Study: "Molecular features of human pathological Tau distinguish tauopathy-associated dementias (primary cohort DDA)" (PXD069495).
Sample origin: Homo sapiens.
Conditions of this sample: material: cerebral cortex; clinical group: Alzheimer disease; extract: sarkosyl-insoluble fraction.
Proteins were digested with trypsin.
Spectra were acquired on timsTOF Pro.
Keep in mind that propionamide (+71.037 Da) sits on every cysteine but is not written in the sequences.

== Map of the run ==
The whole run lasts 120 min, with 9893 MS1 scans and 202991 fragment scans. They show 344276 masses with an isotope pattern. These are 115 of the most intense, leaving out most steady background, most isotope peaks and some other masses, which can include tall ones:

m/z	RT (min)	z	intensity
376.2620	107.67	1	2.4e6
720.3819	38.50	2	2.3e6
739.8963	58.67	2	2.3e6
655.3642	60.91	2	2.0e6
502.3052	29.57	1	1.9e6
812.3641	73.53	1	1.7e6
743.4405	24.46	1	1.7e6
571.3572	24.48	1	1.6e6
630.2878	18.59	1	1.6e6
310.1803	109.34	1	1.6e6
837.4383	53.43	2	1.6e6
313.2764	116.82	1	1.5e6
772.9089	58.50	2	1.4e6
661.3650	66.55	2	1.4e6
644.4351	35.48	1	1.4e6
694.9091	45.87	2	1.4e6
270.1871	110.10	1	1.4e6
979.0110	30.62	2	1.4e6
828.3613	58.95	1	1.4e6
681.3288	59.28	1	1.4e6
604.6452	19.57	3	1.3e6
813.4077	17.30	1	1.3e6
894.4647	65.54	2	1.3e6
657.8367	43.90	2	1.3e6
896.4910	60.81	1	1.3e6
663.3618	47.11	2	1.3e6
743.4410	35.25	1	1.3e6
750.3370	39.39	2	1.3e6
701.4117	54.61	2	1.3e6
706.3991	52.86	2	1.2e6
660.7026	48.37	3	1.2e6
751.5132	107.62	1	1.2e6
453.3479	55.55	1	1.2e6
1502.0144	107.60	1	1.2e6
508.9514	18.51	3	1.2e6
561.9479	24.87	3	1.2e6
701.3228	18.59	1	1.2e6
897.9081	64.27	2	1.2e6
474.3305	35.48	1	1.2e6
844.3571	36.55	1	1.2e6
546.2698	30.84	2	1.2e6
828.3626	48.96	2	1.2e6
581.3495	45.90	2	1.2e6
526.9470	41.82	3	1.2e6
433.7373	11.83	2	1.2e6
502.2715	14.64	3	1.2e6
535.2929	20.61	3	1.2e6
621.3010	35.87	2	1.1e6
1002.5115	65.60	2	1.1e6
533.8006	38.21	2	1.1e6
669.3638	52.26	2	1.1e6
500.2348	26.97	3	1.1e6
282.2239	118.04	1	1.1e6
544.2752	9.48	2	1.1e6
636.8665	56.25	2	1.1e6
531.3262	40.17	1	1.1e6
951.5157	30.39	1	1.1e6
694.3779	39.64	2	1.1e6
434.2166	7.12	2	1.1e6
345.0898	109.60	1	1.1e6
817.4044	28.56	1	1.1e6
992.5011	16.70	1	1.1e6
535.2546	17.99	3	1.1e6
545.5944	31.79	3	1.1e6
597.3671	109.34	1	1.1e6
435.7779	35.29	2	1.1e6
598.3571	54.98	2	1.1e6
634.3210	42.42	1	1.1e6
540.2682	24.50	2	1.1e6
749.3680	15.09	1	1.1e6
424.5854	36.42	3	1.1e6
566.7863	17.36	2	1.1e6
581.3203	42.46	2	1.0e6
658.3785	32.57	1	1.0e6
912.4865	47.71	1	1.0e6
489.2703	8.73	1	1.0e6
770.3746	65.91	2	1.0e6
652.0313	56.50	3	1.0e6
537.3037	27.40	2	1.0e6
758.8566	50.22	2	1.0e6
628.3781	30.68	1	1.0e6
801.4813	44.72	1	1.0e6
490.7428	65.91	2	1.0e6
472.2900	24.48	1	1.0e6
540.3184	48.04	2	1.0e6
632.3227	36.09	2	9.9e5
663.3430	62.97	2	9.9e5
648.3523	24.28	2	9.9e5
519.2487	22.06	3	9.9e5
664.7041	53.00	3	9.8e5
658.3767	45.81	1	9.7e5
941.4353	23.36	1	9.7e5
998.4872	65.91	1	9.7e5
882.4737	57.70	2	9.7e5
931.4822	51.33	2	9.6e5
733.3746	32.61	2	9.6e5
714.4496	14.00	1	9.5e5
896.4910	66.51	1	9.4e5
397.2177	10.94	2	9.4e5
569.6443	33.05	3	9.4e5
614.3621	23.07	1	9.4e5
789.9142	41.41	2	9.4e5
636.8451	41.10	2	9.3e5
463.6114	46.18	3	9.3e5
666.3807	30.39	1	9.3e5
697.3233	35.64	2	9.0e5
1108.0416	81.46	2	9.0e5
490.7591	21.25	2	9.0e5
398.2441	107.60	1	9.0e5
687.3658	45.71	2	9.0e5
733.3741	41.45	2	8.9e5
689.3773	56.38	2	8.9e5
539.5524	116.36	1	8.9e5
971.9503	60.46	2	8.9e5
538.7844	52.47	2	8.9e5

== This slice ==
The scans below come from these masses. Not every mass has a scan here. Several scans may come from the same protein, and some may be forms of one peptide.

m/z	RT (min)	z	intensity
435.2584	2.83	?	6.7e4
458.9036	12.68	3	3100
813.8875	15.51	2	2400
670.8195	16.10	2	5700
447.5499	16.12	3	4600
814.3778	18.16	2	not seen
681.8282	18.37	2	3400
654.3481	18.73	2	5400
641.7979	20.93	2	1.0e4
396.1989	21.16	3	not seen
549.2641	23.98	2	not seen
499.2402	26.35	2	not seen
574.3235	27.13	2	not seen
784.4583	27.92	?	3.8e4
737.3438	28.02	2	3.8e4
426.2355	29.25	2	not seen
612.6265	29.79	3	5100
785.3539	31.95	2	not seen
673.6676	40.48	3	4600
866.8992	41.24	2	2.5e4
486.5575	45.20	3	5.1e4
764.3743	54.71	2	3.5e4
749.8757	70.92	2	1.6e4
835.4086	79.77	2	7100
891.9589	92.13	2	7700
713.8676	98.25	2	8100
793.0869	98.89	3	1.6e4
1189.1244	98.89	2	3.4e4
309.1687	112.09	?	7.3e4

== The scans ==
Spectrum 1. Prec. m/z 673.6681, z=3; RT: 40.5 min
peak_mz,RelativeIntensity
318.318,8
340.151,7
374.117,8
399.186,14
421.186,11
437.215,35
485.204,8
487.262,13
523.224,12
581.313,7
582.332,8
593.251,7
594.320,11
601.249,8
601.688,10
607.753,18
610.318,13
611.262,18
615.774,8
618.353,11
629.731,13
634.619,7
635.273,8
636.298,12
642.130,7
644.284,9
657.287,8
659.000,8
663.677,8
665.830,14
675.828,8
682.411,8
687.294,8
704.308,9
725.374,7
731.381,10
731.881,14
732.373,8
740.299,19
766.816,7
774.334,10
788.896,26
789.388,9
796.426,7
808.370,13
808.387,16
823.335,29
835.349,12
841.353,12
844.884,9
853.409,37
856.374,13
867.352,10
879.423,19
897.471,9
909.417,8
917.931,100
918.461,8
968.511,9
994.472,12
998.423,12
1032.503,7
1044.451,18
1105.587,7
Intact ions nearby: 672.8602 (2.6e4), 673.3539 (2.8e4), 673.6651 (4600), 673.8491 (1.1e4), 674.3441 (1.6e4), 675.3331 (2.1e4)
Marked peaks: 582.332 -> y5, 796.426 -> y7 +DV, 897.471 -> y8 +T, 968.511 -> y9 +A, 1105.587 -> y10 +H, 610.318 -> y11 2+ +N, 731.381 -> y13 2+ +IE, 788.896 -> y14 2+ +D, 853.409 -> y15 2+ +E, 917.931 -> y16 2+ +E, 665.830 -> y12-H2O 2+, 844.884 -> y15-NH3 2+, 909.417 -> y16-NH3 2+, 374.117 -> int. EED, 731.881 -> y13 2+ isotope
Hits:
* ALEEDIENHATDVHQAVK	near certain
Source protein: Isoform 2 of Microtubule-actin cross-linking factor 1, isoforms 1/2/3/4/5 (MACF1, Q9UPN3-2) (or a close relative)
Looks chimeric with: HLDACETMGNATAICSDK [z=3] - 437.215 -> b4, 611.262 -> b5, 636.298 -> y5, 740.299 -> b6, 808.387 -> y7, 841.353 -> b7, 879.423 -> y8

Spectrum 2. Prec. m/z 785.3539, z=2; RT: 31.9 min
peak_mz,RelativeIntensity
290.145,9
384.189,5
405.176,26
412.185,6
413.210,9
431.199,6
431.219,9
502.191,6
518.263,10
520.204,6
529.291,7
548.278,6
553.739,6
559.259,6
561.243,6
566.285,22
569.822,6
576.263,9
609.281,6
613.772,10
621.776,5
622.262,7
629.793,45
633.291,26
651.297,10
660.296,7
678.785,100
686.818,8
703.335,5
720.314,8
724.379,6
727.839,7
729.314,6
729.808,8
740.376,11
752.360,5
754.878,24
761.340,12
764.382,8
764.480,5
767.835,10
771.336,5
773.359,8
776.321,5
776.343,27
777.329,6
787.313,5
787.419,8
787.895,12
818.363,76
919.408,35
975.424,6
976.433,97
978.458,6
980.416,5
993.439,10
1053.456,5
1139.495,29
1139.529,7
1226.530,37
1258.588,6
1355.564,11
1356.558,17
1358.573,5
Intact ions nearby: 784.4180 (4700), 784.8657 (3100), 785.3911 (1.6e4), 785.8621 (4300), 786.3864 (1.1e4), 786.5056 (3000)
Marked peaks: 290.145 -> y2 +DR, 405.176 -> y3 +D, 518.263 -> y4 +I, 633.291 -> y5 +D, 761.340 -> y6 +Q, 818.363 -> y7 +G, 919.408 -> y8 +T, 976.433 -> y9 +G, 1139.495 -> y10 +Y, 1226.530 -> y11 +S, 613.772 -> y11 2+, 1355.564 -> y12 +E, 431.219 -> b4, 651.297 -> b6 +YG, 752.360 -> b7 +T, 561.243 -> y10-H2O 2+, 720.314 -> y13-NH3 2+, 413.210 -> b4-H2O, 576.263 -> b5-H2O, 776.343 -> p-H2O 2+, 1356.558 -> y12 isotope
Hits:
* LTESYGTGQDIDDR	near certain
Source protein: Unconventional myosin-VI (MYO6, Q9UM54)

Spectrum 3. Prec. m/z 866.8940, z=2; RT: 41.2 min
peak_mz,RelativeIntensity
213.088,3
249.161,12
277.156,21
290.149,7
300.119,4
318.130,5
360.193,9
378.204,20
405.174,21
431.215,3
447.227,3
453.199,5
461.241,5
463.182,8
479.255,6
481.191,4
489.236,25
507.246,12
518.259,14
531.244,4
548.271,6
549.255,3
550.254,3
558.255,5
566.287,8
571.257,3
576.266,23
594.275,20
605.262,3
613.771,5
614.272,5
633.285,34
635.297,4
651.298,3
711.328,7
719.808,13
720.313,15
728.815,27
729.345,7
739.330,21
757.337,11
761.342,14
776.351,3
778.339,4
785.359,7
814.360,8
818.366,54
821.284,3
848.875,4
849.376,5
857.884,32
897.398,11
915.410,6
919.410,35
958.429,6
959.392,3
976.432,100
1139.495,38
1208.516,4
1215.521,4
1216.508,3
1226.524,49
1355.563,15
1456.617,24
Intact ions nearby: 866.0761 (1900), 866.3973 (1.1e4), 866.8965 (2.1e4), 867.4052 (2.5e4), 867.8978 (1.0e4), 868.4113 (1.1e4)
Against scan 2, this peptide measures about 163.08 Da heavier. The peaks in common include that scan's y6, y7, y8, y9, y10, y11, y11 2+ and y12. Shifted by that mass: scan 2's b6 to 814.360 (b7 here).
Marked peaks: 290.149 -> y2 +DR, 405.174 -> y3 +D, 518.259 -> y4 +I, 633.285 -> y5 +D, 761.342 -> y6 +Q, 818.366 -> y7 +G, 919.410 -> y8 +T, 976.432 -> y9 +G, 1139.495 -> y10 +Y, 1226.524 -> y11 +S, 613.771 -> y11 2+, 1355.563 -> y12 +E, 1456.617 -> y13 +T, 728.815 -> y13 2+, 785.359 -> y14 2+ +L, 277.156 -> b2 +YL, 378.204 -> b3 +T, 507.246 -> b4 +E, 594.275 -> b5 +S, 757.337 -> b6 +Y, 814.360 -> b7 +G, 915.410 -> b8 +T, 1215.521 -> b11 +GQD, 958.429 -> y9-H2O, 959.392 -> y9-NH3, 1208.516 -> y11-H2O, 605.262 -> y11-NH3 2+, 719.808 -> y13-H2O 2+, 776.351 -> y14-H2O 2+, 360.193 -> b3-H2O, 489.236 -> b4-H2O, 576.266 -> b5-H2O, 739.330 -> b6-H2O, 897.398 -> b8-H2O, 249.161 -> a2, 566.287 -> a5, 729.345 -> a6, 857.884 -> p-H2O 2+, 300.119 -> int. TES-H2O, 318.130 -> int. TES, 431.215 -> int. LTES, 481.191 -> int. TESY, 614.272 -> y11 2+ isotope, 720.313 -> y13-H2O 2+ isotope
Hits:
* YLTESYGTGQDIDDR	near certain
Source protein: Unconventional myosin-VI (MYO6, Q9UM54)

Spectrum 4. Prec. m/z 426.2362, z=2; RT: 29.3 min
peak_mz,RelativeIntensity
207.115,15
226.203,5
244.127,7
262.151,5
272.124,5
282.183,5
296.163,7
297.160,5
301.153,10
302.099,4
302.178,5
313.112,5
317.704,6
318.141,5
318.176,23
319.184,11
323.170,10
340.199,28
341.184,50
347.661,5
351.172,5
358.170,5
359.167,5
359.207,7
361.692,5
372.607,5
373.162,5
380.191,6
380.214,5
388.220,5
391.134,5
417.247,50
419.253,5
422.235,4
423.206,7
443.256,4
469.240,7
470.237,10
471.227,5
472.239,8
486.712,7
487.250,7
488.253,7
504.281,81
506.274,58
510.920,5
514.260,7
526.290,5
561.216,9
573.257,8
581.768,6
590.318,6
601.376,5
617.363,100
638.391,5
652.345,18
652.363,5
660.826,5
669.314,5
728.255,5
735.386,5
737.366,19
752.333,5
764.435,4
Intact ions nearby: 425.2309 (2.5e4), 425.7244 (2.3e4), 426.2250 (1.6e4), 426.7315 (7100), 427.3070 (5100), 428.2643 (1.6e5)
Marked peaks: 318.176 -> y3 +GNK, 417.247 -> y4 +V, 504.281 -> y5 +S, 617.363 -> y6 +I, 764.435 -> y7 +F, 244.127 -> y2-NH3, 301.153 -> y3-NH3, 487.250 -> y5-NH3, 207.115 -> a2
Hits:
* SFISVGNK	near certain
Source protein: Unconventional myosin-VI (MYO6, Q9UM54)

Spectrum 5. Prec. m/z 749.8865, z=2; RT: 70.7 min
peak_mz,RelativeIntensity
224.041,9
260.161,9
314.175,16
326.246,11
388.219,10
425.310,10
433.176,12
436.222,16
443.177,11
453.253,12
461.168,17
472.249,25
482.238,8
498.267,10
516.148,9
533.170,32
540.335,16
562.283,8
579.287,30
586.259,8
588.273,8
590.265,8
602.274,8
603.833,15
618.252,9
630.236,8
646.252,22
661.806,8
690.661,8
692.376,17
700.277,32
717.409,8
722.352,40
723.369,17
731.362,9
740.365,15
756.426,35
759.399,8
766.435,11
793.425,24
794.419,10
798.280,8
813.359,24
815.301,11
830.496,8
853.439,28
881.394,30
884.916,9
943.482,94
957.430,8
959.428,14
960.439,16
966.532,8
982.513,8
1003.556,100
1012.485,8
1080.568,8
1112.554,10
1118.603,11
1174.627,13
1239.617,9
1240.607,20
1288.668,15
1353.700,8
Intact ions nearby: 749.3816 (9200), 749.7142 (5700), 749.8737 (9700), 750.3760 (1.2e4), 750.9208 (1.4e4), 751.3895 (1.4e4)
Marked peaks: 260.161 -> y2 +LQ, 388.219 -> y3 +Q, 959.428 -> y8, 326.246 -> b3 +LLV, 425.310 -> b4 +V, 540.335 -> b5 +D, 766.435 -> b7 +PE, 982.513 -> b9 +TD, 1239.617 -> b11 +EQ, 960.439 -> y8 isotope
Hits:
* LLVVDPETDEQLQ	very likely
Source protein: Na(+)/H(+) exchange regulatory cofactor NHE-RF1 (NHERF1, O14745)

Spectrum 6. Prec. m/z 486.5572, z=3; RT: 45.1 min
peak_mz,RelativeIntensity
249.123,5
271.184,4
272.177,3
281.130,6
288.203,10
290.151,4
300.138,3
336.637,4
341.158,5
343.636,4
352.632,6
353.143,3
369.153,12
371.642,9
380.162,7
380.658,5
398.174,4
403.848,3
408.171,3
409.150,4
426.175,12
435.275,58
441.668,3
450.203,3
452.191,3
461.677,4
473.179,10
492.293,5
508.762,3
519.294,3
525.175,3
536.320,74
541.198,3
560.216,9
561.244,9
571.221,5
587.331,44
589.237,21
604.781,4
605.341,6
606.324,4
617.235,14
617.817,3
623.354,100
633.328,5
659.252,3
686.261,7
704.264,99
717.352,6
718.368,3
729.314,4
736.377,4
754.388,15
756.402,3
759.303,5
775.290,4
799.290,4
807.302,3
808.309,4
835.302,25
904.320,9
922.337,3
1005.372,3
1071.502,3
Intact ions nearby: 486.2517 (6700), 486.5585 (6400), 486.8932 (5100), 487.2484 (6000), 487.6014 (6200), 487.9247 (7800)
Marked peaks: 288.203 -> y2 +IR, 435.275 -> y3 +F, 536.320 -> y4 +T, 623.354 -> y5 +S, 754.388 -> y6 +M, 369.153 -> b4, 426.175 -> b5 +G, 589.237 -> b6 +Y, 704.264 -> b7 +D, 352.632 -> b7 2+, 835.302 -> b8 +M, 922.337 -> b9 +S, 461.677 -> b9 2+, 519.294 -> y4-NH3, 605.341 -> y5-H2O, 606.324 -> y5-NH3, 736.377 -> y6-H2O, 1071.502 -> y9-H2O, 604.781 -> y10-H2O 2+, 571.221 -> b6-H2O, 686.261 -> b7-H2O, 343.636 -> b7-H2O 2+, 409.150 -> b8-H2O 2+, 904.320 -> b9-H2O, 1005.372 -> b10-H2O, 341.158 -> a4, 561.244 -> a6, 249.123 -> int. TF, 473.179 -> int. HGYD
Hits:
* SGSHGYDMSTFIR	near certain
Source protein: Clathrin coat assembly protein AP180 (SNAP91, O60641)

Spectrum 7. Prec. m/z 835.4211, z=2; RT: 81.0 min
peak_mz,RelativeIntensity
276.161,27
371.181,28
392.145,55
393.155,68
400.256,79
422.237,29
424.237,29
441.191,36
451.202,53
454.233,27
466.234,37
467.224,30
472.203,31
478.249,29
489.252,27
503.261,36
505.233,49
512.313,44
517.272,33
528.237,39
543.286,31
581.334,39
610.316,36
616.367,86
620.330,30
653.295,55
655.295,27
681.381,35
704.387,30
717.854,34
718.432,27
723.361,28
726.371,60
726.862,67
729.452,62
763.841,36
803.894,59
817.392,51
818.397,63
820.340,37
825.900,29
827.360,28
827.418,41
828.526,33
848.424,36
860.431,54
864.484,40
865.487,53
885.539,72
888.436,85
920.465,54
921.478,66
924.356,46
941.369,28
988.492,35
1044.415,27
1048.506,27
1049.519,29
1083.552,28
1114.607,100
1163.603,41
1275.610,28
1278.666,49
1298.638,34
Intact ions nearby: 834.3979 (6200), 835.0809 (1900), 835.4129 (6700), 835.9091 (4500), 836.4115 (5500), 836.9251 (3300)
Marked peaks: 276.161 -> y2 +EK, 616.367 -> y5 +NLL, 729.452 -> y6 +I, 828.526 -> y7 +V, 885.539 -> y8 +G, 1114.607 -> y10 +ND, 726.371 -> y12 2+ +CY, 393.155 -> b3 +FAC, 941.369 -> b8, 717.854 -> y12-NH3 2+, 924.356 -> b8-NH3
Hits:
* FACYNDGVINLLEK	near certain
Source protein: Clathrin coat assembly protein AP180 (SNAP91, O60641)

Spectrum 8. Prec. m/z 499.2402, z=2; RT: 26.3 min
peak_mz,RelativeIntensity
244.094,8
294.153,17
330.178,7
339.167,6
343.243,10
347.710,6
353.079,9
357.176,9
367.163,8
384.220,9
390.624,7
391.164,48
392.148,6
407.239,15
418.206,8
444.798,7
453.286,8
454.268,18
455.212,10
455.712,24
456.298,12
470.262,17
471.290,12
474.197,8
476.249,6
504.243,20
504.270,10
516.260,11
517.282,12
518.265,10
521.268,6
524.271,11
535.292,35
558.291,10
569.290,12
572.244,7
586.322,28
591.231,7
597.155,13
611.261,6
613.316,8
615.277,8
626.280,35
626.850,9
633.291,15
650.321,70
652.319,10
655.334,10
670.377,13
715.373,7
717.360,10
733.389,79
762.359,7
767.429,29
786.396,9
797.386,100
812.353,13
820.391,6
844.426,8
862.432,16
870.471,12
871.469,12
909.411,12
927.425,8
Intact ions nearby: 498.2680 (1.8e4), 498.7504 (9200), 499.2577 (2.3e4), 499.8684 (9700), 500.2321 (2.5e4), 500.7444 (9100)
Marked peaks: 294.153 -> y2 +M[+15.9949]K, 407.239 -> y3 +I, 535.292 -> y4 +Q, 650.321 -> y5 +D, 797.386 -> y6 +F, 591.231 -> b5, 517.282 -> y4-H2O, 518.265 -> y4-NH3, 586.322 -> y5-CH4SO, 633.291 -> y5-NH3, 733.389 -> y6-CH4SO, 862.432 -> y7-CH4SO, 909.411 -> y7-NH3, 455.212 -> y7-NH3 2+, 357.176 -> int. DQI, 391.164 -> int. FDQ, 392.148 -> int. EFD, 504.243 -> int. FDQI
Hits:
* AEFDQIM[+15.9949]K	near certain
Source protein: Unconventional myosin-VI (MYO6, Q9UM54)

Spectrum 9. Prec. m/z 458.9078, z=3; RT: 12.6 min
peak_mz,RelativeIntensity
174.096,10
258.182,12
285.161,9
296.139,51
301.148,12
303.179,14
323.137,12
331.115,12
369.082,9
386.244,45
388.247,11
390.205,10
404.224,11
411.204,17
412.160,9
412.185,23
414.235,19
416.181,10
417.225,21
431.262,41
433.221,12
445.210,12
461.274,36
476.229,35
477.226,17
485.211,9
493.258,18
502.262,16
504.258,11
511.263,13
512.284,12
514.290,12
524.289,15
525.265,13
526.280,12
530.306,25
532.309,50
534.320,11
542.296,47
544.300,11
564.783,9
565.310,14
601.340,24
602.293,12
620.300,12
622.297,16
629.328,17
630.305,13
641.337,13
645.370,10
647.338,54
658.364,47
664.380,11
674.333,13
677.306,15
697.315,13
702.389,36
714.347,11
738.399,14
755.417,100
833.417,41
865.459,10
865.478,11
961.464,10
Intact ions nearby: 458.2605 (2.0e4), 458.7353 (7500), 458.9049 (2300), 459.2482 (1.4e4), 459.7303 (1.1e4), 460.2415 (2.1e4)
Marked peaks: 461.274 -> y4, 532.309 -> y5 +A, 647.338 -> y6 +N[+0.9840], 833.417 -> y7 +W, 961.464 -> y8 +Q, 301.148 -> b3 +KGD, 414.235 -> b4 +L, 542.296 -> b5 +Q, 258.182 -> y2-NH3, 386.244 -> y3-H2O, 514.290 -> y5-H2O, 629.328 -> y6-H2O, 630.305 -> y6-NH3, 524.289 -> b5-H2O, 525.265 -> b5-NH3, 477.226 -> b9-H2O 2+
Hits:
* KGDLQWN[+0.9840]AGEKK	near certain
Source protein: Clathrin coat assembly protein AP180 (SNAP91, O60641)

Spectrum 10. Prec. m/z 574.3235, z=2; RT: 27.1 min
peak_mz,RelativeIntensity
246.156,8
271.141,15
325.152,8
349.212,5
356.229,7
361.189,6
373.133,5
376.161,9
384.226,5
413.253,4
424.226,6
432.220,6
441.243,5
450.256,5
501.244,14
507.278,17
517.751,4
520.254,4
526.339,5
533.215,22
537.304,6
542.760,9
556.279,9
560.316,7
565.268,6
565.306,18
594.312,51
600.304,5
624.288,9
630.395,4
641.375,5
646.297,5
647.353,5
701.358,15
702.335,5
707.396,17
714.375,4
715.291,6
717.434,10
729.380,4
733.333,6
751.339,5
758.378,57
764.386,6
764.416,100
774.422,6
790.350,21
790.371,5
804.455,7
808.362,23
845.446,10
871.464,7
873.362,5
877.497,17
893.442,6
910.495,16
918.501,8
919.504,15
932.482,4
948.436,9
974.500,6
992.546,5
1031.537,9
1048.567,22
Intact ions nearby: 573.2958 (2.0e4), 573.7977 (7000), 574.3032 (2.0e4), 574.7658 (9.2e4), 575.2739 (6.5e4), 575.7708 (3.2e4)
Marked peaks: 349.212 -> y3 +TTK, 450.256 -> y4 +T, 507.278 -> y5 +G, 594.312 -> y6 +S, 707.396 -> y7 +I, 764.416 -> y8 +G, 877.497 -> y9 +L, 1048.567 -> y11 +GN, 271.141 -> b3 +VGN, 384.226 -> b4 +L, 441.243 -> b5 +G, 1031.537 -> y11-NH3, 424.226 -> b5-NH3, 537.304 -> b6-NH3, 356.229 -> a4, 413.253 -> a5
Hits:
* VGNLGISGTTTK	near certain
Source protein: Clathrin coat assembly protein AP180 (SNAP91, O60641)

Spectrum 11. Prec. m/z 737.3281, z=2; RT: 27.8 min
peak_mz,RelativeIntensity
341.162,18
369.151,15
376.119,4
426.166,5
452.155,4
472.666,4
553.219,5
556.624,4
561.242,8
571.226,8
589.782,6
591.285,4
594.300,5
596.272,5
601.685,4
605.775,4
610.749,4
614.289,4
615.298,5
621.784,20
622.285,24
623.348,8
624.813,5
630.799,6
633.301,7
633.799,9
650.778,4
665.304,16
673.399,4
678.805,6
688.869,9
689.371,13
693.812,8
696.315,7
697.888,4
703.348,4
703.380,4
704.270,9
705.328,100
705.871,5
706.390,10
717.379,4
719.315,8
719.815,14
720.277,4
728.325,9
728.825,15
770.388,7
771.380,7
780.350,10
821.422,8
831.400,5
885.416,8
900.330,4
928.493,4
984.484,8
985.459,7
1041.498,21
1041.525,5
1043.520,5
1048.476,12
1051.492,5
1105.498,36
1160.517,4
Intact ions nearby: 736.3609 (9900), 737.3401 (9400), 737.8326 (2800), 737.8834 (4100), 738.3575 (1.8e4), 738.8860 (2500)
Compared with scan 6, the neutral mass is about 15.99 Da heavier. Shared peaks include scan 6's b4, b5, b7 and y5. Moved by the same mass: scan 6's y6 to 770.388.
Marked peaks: 623.348 -> y5, 770.388 -> y6 +M[+15.9949], 885.416 -> y7 +D, 1048.476 -> y8 +Y, 1105.498 -> y9 +G, 621.784 -> y10 2+ +H, 665.304 -> y11 2+ +S, 693.812 -> y12 2+ +G, 369.151 -> b4, 426.166 -> b5 +G, 704.270 -> b7 +YD, 706.390 -> y6-CH4SO, 821.422 -> y7-CH4SO, 984.484 -> y8-CH4SO, 1041.498 -> y9-CH4SO, 589.782 -> y10-CH4SO 2+, 633.301 -> y11-CH4SO 2+, 571.226 -> b6-H2O, 705.328 -> p-CH4SO 2+, 728.325 -> p-H2O 2+, 728.825 -> p-NH3 2+, 622.285 -> y10 2+ isotope, 633.799 -> y11-CH4SO 2+ isotope
Hits:
* SGSHGYDM[+15.9949]STFIR	near certain
Source protein: Clathrin coat assembly protein AP180 (SNAP91, O60641)

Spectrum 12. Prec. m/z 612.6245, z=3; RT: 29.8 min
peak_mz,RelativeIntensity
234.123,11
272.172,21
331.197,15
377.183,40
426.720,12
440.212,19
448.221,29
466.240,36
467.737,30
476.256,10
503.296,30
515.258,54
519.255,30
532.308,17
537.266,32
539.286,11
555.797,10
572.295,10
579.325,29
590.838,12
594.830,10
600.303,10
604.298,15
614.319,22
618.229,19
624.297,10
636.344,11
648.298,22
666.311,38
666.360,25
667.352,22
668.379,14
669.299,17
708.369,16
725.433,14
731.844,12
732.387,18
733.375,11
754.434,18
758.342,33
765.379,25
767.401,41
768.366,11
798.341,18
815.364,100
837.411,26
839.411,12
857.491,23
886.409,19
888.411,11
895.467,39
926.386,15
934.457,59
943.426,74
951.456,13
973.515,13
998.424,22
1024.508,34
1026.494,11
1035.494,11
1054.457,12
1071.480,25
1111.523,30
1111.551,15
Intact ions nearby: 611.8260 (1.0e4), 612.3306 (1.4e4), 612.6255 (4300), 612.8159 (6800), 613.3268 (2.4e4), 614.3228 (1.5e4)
Marked peaks: 272.172 -> y2 +PR, 515.258 -> y4 +NE, 758.342 -> y6 +NE, 815.364 -> y7 +G, 886.409 -> y8 +A, 943.426 -> y9 +G, 1071.480 -> y10 +Q, 537.266 -> b6, 666.311 -> b7 +E, 765.379 -> b8 +V, 798.341 -> y7-NH3, 926.386 -> y9-NH3, 1054.457 -> y10-NH3, 377.183 -> b4-H2O, 448.221 -> b5-H2O, 519.255 -> b6-H2O, 648.298 -> b7-H2O, 440.212 -> int. PAAAE, 539.286 -> int. PAAAEV
Hits:
* EPPAAAEVQGAGNENEPR	near certain
Source protein: Na(+)/H(+) exchange regulatory cofactor NHE-RF1 (NHERF1, O14745)

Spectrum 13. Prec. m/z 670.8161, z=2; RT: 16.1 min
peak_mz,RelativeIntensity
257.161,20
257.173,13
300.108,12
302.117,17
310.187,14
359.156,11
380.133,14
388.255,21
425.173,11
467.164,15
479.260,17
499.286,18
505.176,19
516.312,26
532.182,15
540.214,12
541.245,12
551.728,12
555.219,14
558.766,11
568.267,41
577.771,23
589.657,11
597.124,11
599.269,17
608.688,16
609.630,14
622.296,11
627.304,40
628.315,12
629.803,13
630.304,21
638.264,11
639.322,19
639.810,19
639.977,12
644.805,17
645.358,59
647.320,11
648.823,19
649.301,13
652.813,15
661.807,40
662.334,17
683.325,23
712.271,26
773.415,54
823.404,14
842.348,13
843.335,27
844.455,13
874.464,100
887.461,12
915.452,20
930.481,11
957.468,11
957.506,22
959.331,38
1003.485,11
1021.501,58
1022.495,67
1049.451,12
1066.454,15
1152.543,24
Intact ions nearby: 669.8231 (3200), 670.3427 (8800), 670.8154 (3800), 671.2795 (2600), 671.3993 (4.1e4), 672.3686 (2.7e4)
Marked peaks: 388.255 -> y3 +IQK, 516.312 -> y4 +Q, 645.358 -> y5 +E, 773.415 -> y6 +Q, 874.464 -> y7 +T, 1021.501 -> y8 +M[+15.9949], 1152.543 -> y9 +M, 627.304 -> y10 2+ +T, 467.164 -> b4, 1066.454 -> b9, 257.161 -> y2-H2O, 499.286 -> y4-NH3, 957.506 -> y8-CH4SO, 1003.485 -> y8-H2O, 568.267 -> y9-NH3 2+, 302.117 -> b3-H2O, 661.807 -> p-H2O 2+, 359.156 -> int. TQE, 380.133 -> int. TMM[+15.9949]
Hits:
* STMM[+15.9949]TQEQIQK	near certain
Source protein: Unconventional myosin-VI (MYO6, Q9UM54)

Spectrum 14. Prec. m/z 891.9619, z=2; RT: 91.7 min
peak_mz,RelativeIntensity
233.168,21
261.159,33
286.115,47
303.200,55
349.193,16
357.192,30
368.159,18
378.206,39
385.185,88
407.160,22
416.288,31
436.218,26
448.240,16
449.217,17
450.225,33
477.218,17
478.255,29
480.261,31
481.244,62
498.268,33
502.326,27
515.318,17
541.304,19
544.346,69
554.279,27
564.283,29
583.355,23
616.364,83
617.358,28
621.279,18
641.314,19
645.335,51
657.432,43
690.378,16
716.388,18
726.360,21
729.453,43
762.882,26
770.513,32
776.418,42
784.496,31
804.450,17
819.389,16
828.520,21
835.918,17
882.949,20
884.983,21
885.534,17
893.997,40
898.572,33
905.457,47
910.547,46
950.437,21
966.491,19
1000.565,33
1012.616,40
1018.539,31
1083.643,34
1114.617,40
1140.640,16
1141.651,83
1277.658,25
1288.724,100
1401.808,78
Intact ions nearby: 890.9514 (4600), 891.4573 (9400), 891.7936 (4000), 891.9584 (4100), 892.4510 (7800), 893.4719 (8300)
Relative to scan 7, the neutral mass is about 113.08 Da heavier. Shared peaks include scan 7's y5, y6, y7, y8, y10 and y12 2+.
Marked peaks: 502.326 -> y4, 616.364 -> y5 +N, 729.453 -> y6 +I, 828.520 -> y7 +V, 885.534 -> y8 +G, 1000.565 -> y9 +D, 1114.617 -> y10 +N, 1277.658 -> y11 +Y, 726.360 -> y12 2+ +C, 261.159 -> b2 +LF, 233.168 -> a2, 882.949 -> p-H2O 2+
Hits:
* LFACYNDGVINLLEK	near certain
Source protein: Clathrin coat assembly protein AP180 (SNAP91, O60641)

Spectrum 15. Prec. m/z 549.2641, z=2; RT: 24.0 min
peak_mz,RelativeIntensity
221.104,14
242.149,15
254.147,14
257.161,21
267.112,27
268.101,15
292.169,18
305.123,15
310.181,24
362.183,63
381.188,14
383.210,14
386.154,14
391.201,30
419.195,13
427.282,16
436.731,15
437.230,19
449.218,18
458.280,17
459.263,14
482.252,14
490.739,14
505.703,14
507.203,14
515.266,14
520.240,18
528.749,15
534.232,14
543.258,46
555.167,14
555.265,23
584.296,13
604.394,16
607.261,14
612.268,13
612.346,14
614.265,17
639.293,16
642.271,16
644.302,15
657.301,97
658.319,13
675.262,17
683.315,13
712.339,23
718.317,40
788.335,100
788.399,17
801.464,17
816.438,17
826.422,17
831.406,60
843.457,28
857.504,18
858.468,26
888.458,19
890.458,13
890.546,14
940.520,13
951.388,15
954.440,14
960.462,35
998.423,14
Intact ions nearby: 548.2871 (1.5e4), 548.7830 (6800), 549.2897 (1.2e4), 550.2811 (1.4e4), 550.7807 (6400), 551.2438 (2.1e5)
Marked peaks: 310.181 -> y2 +YK, 555.265 -> y4 +NM, 718.317 -> y5 +Y, 831.406 -> y6 +L, 960.462 -> y7 +E, 267.112 -> b2 +HE, 543.258 -> b4 +LY, 657.301 -> b5 +N, 788.335 -> b6 +M, 951.388 -> b7 +Y, 292.169 -> y2-H2O, 362.183 -> b3-H2O, 639.293 -> b5-H2O, 386.154 -> b6-NH3 2+, 515.266 -> a4, 391.201 -> int. LYN, 520.240 -> int. ELYN
Hits:
* HELYNMYK	near certain
Source protein: Unconventional myosin-VI (MYO6, Q9UM54)

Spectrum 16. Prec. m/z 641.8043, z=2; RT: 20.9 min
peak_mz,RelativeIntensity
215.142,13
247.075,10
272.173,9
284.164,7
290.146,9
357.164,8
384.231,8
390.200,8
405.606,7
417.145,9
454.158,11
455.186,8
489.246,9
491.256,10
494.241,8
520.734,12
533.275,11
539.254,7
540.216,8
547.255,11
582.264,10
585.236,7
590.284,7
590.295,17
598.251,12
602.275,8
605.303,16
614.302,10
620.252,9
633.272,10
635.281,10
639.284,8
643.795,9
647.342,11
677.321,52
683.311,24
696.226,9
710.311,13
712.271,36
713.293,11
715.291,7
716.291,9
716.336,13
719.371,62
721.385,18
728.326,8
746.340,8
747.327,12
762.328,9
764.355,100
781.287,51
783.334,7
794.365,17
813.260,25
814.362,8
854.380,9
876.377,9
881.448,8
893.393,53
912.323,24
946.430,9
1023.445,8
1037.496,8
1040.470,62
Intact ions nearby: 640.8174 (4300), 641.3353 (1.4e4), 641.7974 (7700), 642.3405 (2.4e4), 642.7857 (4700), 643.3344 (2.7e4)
Marked peaks: 489.246 -> y4, 590.284 -> y5 +T, 677.321 -> y6 +S, 764.355 -> y7 +S, 893.393 -> y8 +E, 1040.470 -> y9 +F, 520.734 -> y9 2+, 390.200 -> b3 +ELF, 794.365 -> b7, 746.340 -> y7-H2O, 747.327 -> y7-NH3, 876.377 -> y8-NH3, 1023.445 -> y9-NH3, 215.142 -> a2
Hits:
* ELFESSTNNNK	near certain
Source protein: Unconventional myosin-VI (MYO6, Q9UM54)

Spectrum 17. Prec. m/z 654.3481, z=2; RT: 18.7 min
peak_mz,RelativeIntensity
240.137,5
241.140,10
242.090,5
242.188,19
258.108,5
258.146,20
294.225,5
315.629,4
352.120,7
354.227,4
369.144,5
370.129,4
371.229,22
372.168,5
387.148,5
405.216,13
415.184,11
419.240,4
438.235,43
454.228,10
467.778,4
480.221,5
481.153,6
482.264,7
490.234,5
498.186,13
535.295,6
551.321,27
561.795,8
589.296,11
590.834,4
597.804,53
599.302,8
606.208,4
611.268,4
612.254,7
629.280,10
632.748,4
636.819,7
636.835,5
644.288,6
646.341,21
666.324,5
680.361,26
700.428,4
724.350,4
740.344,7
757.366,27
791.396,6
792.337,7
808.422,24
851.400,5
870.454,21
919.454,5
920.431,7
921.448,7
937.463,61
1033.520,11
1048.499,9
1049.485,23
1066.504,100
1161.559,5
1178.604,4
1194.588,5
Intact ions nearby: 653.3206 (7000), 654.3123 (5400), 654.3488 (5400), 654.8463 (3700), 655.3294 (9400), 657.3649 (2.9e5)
Marked peaks: 438.235 -> y3 +YQK, 551.321 -> y4 +L, 680.361 -> y5 +E, 808.422 -> y6 +Q, 937.463 -> y7 +E, 1066.504 -> y8 +E, 1194.588 -> y9 +K, 597.804 -> y9 2+, 242.188 -> b2 +LK, 371.229 -> b3 +E, 757.366 -> b6 +EQE, 870.454 -> b7 +L, 1033.520 -> b8 +Y, 258.146 -> y2-NH3, 791.396 -> y6-NH3, 919.454 -> y7-H2O, 920.431 -> y7-NH3, 1048.499 -> y8-H2O, 1049.485 -> y8-NH3, 589.296 -> y9-NH3 2+, 482.264 -> b4-H2O, 740.344 -> b6-NH3, 258.108 -> int. EQ, 387.148 -> int. EEQ, 405.216 -> int. LYQ
Hits:
* LKEEQELYQK	near certain
Source protein: Unconventional myosin-VI (MYO6, Q9UM54)

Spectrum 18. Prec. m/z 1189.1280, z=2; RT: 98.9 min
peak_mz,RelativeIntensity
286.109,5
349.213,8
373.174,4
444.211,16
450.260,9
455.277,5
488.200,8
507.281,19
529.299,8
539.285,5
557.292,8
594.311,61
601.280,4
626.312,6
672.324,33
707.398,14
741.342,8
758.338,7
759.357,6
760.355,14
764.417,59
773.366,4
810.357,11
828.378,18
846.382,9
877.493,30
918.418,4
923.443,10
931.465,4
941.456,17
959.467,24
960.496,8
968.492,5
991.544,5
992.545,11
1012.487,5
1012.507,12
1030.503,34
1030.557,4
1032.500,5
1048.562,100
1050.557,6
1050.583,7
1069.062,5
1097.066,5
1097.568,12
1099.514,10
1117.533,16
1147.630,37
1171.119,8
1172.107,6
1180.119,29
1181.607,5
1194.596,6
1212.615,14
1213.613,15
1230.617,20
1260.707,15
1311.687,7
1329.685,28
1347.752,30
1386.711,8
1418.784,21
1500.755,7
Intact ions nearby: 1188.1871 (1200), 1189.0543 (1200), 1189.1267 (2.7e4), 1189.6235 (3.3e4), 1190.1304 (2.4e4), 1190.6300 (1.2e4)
Against scan 10, this peptide measures about 1229.61 Da heavier. Shared peaks include that scan's y3, y4, y5, y6, y7, y8, y9 and y11. Moved by the same mass: scan 10's b3 to 1500.755 (b16 here).
Marked peaks: 349.213 -> y3 +TTK, 450.260 -> y4 +T, 507.281 -> y5 +G, 594.311 -> y6 +S, 707.398 -> y7 +I, 764.417 -> y8 +G, 877.493 -> y9 +L, 991.544 -> y10 +N, 1048.562 -> y11 +G, 1147.630 -> y12 +V, 1260.707 -> y13 +L, 1347.752 -> y14 +S, 1418.784 -> y15 +A, 1097.066 -> y23 2+, 444.211 -> b5, 557.292 -> b6 +L, 672.324 -> b7 +D, 759.357 -> b8 +S, 846.382 -> b9 +S, 959.467 -> b10 +L, 1030.503 -> b11 +A, 1117.533 -> b12 +S, 1230.617 -> b13 +L, 1329.685 -> b14 +V, 1386.711 -> b15 +G, 1500.755 -> b16 +N, 1030.557 -> y11-H2O, 539.285 -> b6-H2O, 741.342 -> b8-H2O, 828.378 -> b9-H2O, 941.456 -> b10-H2O, 1012.487 -> b11-H2O, 1099.514 -> b12-H2O, 1212.615 -> b13-H2O, 1311.687 -> b14-H2O, 529.299 -> a6, 1180.119 -> p-H2O 2+, 373.174 -> int. LGSD, 1097.568 -> y23 2+ isotope, 1213.613 -> b13-H2O isotope
Hits:
* ALGSDLDSSLASLVGNLGISGTTTK	near certain
Source protein: Clathrin coat assembly protein AP180 (SNAP91, O60641)

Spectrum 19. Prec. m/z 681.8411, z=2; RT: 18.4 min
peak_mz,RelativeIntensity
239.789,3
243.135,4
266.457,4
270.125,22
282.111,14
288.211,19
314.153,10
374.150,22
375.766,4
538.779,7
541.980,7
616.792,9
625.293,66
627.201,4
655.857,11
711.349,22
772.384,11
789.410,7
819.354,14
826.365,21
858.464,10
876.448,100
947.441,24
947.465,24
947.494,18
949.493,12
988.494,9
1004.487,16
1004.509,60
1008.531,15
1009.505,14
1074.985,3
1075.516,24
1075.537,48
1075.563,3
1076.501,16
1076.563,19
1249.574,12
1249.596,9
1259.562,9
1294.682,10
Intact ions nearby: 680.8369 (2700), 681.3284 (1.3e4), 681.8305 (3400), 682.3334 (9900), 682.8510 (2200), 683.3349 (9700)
Marked peaks: 789.410 -> y6, 876.448 -> y7 +S, 947.465 -> y8 +A, 1004.509 -> y9 +G, 1075.537 -> y10 +A, 1249.574 -> y11 +C, 625.293 -> y11 2+, 772.384 -> y6-NH3, 616.792 -> y11-NH3 2+, 270.125 -> b2-H2O, 374.150 -> int. CAGA
Hits:
* LCAGASEDIREK	near certain
Source protein: Unconventional myosin-VI (MYO6, Q9UM54)

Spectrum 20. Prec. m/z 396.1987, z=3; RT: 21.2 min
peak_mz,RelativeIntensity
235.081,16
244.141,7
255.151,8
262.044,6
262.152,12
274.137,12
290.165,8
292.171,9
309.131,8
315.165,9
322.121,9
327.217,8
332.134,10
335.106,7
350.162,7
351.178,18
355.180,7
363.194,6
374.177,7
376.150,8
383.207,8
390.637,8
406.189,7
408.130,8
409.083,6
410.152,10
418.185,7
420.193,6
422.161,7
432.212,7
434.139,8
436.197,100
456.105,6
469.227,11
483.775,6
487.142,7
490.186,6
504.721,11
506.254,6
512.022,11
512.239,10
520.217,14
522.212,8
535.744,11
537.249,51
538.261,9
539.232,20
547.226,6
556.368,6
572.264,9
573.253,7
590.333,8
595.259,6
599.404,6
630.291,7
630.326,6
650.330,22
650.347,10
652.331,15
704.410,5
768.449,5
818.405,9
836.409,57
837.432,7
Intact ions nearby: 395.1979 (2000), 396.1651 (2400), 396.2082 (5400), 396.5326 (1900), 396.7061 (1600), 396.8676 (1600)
Marked peaks: 262.152 -> y2 +SR, 436.197 -> y3 +C, 650.330 -> y5 +LT, 836.409 -> y6 +W, 351.178 -> b3 +VNH, 650.347 -> b5 +WL, 244.141 -> y2-H2O, 418.185 -> y3-H2O, 520.217 -> y4-NH3, 818.405 -> y6-H2O, 535.744 -> y8-NH3 2+
Hits:
* VNHWLTCSR	near certain
Source protein: Unconventional myosin-VI (MYO6, Q9UM54)

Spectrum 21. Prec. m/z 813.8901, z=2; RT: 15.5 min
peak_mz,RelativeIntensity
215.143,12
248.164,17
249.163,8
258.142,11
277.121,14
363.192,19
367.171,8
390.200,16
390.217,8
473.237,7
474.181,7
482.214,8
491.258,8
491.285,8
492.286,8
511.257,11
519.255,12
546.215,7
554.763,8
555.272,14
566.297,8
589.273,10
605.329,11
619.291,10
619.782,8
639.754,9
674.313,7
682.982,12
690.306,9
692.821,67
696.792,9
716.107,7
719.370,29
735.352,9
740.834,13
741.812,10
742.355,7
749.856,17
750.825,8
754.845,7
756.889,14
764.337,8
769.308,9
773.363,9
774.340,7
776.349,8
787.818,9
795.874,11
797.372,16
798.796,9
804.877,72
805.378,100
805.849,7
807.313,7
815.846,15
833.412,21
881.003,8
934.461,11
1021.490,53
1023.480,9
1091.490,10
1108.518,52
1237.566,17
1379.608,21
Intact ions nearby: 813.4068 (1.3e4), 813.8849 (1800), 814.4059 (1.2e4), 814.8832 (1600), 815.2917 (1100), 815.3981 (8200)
Compared with scan 16, this peptide measures about 344.17 Da heavier. Shared peaks include scan 16's b3. Moved by the same mass: scan 16's y4 to 833.412 (y7 here), y5 to 934.461 (y8 here), y6 to 1021.490 (y9 here), y7 to 1108.518 (y10 here), y8 to 1237.566 (y11 here).
Marked peaks: 248.164 -> y2 +TK, 363.192 -> y3 +D, 491.285 -> y4 +K, 605.329 -> y5 +N, 719.370 -> y6 +N, 833.412 -> y7 +N, 934.461 -> y8 +T, 1021.490 -> y9 +S, 511.257 -> y9 2+, 1108.518 -> y10 +S, 554.763 -> y10 2+, 1237.566 -> y11 +E, 619.291 -> y11 2+, 692.821 -> y12 2+ +F, 390.200 -> b3 +ELF, 519.255 -> b4 +E, 1379.608 -> b12, 690.306 -> b12 2+, 740.834 -> b13 2+ +T, 1091.490 -> y10-NH3, 776.349 -> b7-H2O, 215.143 -> a2, 804.877 -> p-H2O 2+, 805.378 -> p-NH3 2+, 277.121 -> int. FE
Hits:
* ELFESSTNNNKDTK	near certain
Source protein: Unconventional myosin-VI (MYO6, Q9UM54)

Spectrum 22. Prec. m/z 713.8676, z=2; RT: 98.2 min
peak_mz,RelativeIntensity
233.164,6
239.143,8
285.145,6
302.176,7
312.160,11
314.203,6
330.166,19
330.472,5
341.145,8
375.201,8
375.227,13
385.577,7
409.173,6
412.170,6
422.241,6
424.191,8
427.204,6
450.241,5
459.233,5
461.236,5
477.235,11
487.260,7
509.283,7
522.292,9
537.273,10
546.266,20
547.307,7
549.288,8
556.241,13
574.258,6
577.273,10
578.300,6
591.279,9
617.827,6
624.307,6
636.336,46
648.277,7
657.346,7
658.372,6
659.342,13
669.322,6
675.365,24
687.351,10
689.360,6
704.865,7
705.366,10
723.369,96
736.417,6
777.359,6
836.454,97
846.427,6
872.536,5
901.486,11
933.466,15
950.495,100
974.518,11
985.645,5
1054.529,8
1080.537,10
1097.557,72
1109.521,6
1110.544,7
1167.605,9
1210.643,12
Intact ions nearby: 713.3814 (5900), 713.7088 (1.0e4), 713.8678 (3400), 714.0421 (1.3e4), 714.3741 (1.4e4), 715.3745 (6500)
Marked peaks: 375.227 -> y3 +LDK, 522.292 -> y4 +F, 636.336 -> y5 +N, 723.369 -> y6 +S, 836.454 -> y7 +L, 950.495 -> y8 +N, 1097.557 -> y9 +F, 549.288 -> y9 2+, 1210.643 -> y10 +L, 330.166 -> b3 +N[+0.9840]TL, 477.235 -> b4 +F, 591.279 -> b5 +N, 933.466 -> y8-NH3, 1080.537 -> y9-NH3, 312.160 -> b3-H2O, 704.865 -> p-H2O 2+, 375.201 -> int. LFN, 705.366 -> p-H2O 2+ isotope
Hits:
* N[+0.9840]TLFNLSNFLDK	near certain
Source protein: Clathrin coat assembly protein AP180 (SNAP91, O60641) (or a close relative)

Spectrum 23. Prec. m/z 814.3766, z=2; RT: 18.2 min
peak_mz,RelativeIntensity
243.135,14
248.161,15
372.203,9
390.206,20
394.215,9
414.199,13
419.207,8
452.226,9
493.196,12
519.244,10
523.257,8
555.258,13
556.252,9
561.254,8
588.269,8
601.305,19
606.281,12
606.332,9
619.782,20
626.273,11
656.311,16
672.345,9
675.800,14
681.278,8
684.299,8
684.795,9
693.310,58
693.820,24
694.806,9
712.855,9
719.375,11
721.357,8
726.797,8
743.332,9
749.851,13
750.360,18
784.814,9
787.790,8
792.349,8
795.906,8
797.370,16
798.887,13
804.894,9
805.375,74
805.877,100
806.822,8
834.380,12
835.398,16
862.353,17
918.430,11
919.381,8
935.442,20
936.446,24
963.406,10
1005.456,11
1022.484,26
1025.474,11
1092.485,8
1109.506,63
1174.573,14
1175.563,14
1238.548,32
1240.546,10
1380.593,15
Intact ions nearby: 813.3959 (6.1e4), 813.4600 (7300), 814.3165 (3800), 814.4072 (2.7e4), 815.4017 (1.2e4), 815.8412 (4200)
Relative to scan 21, the neutral mass is about 0.97 Da heavier. The peaks in common include that scan's b3, b4, y2 and y6. Moved by the same mass, divided by the ion's charge: that scan's b12 to 1380.593, y8 to 935.442, y9 to 1022.484, y10 to 1109.506, y10 2+ to 555.258.
Marked peaks: 248.161 -> y2 +TK, 719.375 -> y6, 935.442 -> y8 +TN[+0.9840], 1022.484 -> y9 +S, 1109.506 -> y10 +S, 555.258 -> y10 2+, 1238.548 -> y11 +E, 619.782 -> y11 2+, 749.851 -> y13 2+ +LF, 243.135 -> b2 +EL, 390.206 -> b3 +F, 519.244 -> b4 +E, 606.281 -> b5 +S, 693.310 -> b6 +S, 1380.593 -> b12, 918.430 -> y8-NH3, 1005.456 -> y9-NH3, 1092.485 -> y10-NH3, 684.299 -> y12-H2O 2+, 684.795 -> y12-NH3 2+, 588.269 -> b5-H2O, 805.375 -> p-H2O 2+, 805.877 -> p-NH3 2+
Hits:
* ELFESSTN[+0.9840]NNKDTK	likely
* ELFESSTNNN[+0.9840]KDTK	long shot
* ELFESSTNN[+0.9840]NKDTK	long shot
Source protein: Unconventional myosin-VI (MYO6, Q9UM54)

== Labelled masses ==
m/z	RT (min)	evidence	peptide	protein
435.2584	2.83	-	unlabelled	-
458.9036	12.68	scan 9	KGDLQWN[+0.9840]AGEKK	SNAP91
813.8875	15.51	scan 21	ELFESSTNNNKDTK	MYO6
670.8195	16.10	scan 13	STMM[+15.9949]TQEQIQK	MYO6
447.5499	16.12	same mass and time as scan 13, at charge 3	STMM[+15.9949]TQEQIQK	MYO6
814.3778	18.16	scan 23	ELFESSTN[+0.9840]NNKDTK (site uncertain)	MYO6
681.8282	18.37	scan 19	LCAGASEDIREK	MYO6
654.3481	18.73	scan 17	LKEEQELYQK	MYO6
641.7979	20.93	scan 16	ELFESSTNNNK	MYO6
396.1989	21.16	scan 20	VNHWLTCSR	MYO6
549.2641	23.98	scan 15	HELYNMYK	MYO6
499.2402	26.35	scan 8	AEFDQIM[+15.9949]K	MYO6
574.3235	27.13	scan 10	VGNLGISGTTTK	SNAP91
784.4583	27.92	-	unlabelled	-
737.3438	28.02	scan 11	SGSHGYDM[+15.9949]STFIR	SNAP91
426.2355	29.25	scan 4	SFISVGNK	MYO6
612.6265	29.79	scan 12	EPPAAAEVQGAGNENEPR	NHERF1
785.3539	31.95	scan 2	LTESYGTGQDIDDR	MYO6
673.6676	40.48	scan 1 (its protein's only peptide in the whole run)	ALEEDIENHATDVHQAVK	MACF1 (or a close relative) (rests on one peptide)
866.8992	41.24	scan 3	YLTESYGTGQDIDDR	MYO6
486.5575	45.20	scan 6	SGSHGYDMSTFIR	SNAP91
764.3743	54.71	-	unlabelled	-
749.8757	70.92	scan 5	LLVVDPETDEQLQ	NHERF1
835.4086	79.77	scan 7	FACYNDGVINLLEK	SNAP91
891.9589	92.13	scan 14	LFACYNDGVINLLEK	SNAP91
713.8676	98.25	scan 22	N[+0.9840]TLFNLSNFLDK	SNAP91 (or a close relative)
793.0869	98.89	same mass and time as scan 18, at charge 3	ALGSDLDSSLASLVGNLGISGTTTK	SNAP91
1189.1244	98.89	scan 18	ALGSDLDSSLASLVGNLGISGTTTK	SNAP91
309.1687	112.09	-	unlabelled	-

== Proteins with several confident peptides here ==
- Scans 2, 3, 4, 8, 13, 15, 16, 17, 19, 20, 21 and 23: 11 peptides of Unconventional myosin-VI (MYO6, Q9UM54). These scans cover residues 167-181, 251-262, 489-498, 619-632, 639-646, 712-719, 764-771, 784-792 and 887-897 of its 1294 residues.
- Scans 5 and 12: 2 peptides of Na(+)/H(+) exchange regulatory cofactor NHE-RF1 (NHERF1, O14745). These scans cover residues 88-100 and 121-138 of its 358 residues.
- Scans 6, 7, 9, 10, 11, 14, 18 and 22: 7 peptides of Clathrin coat assembly protein AP180 (SNAP91, O60641). These scans cover residues 101-125, 207-221 and 752-788 of its 907 residues. 1 of the peptides could also come from a close relative.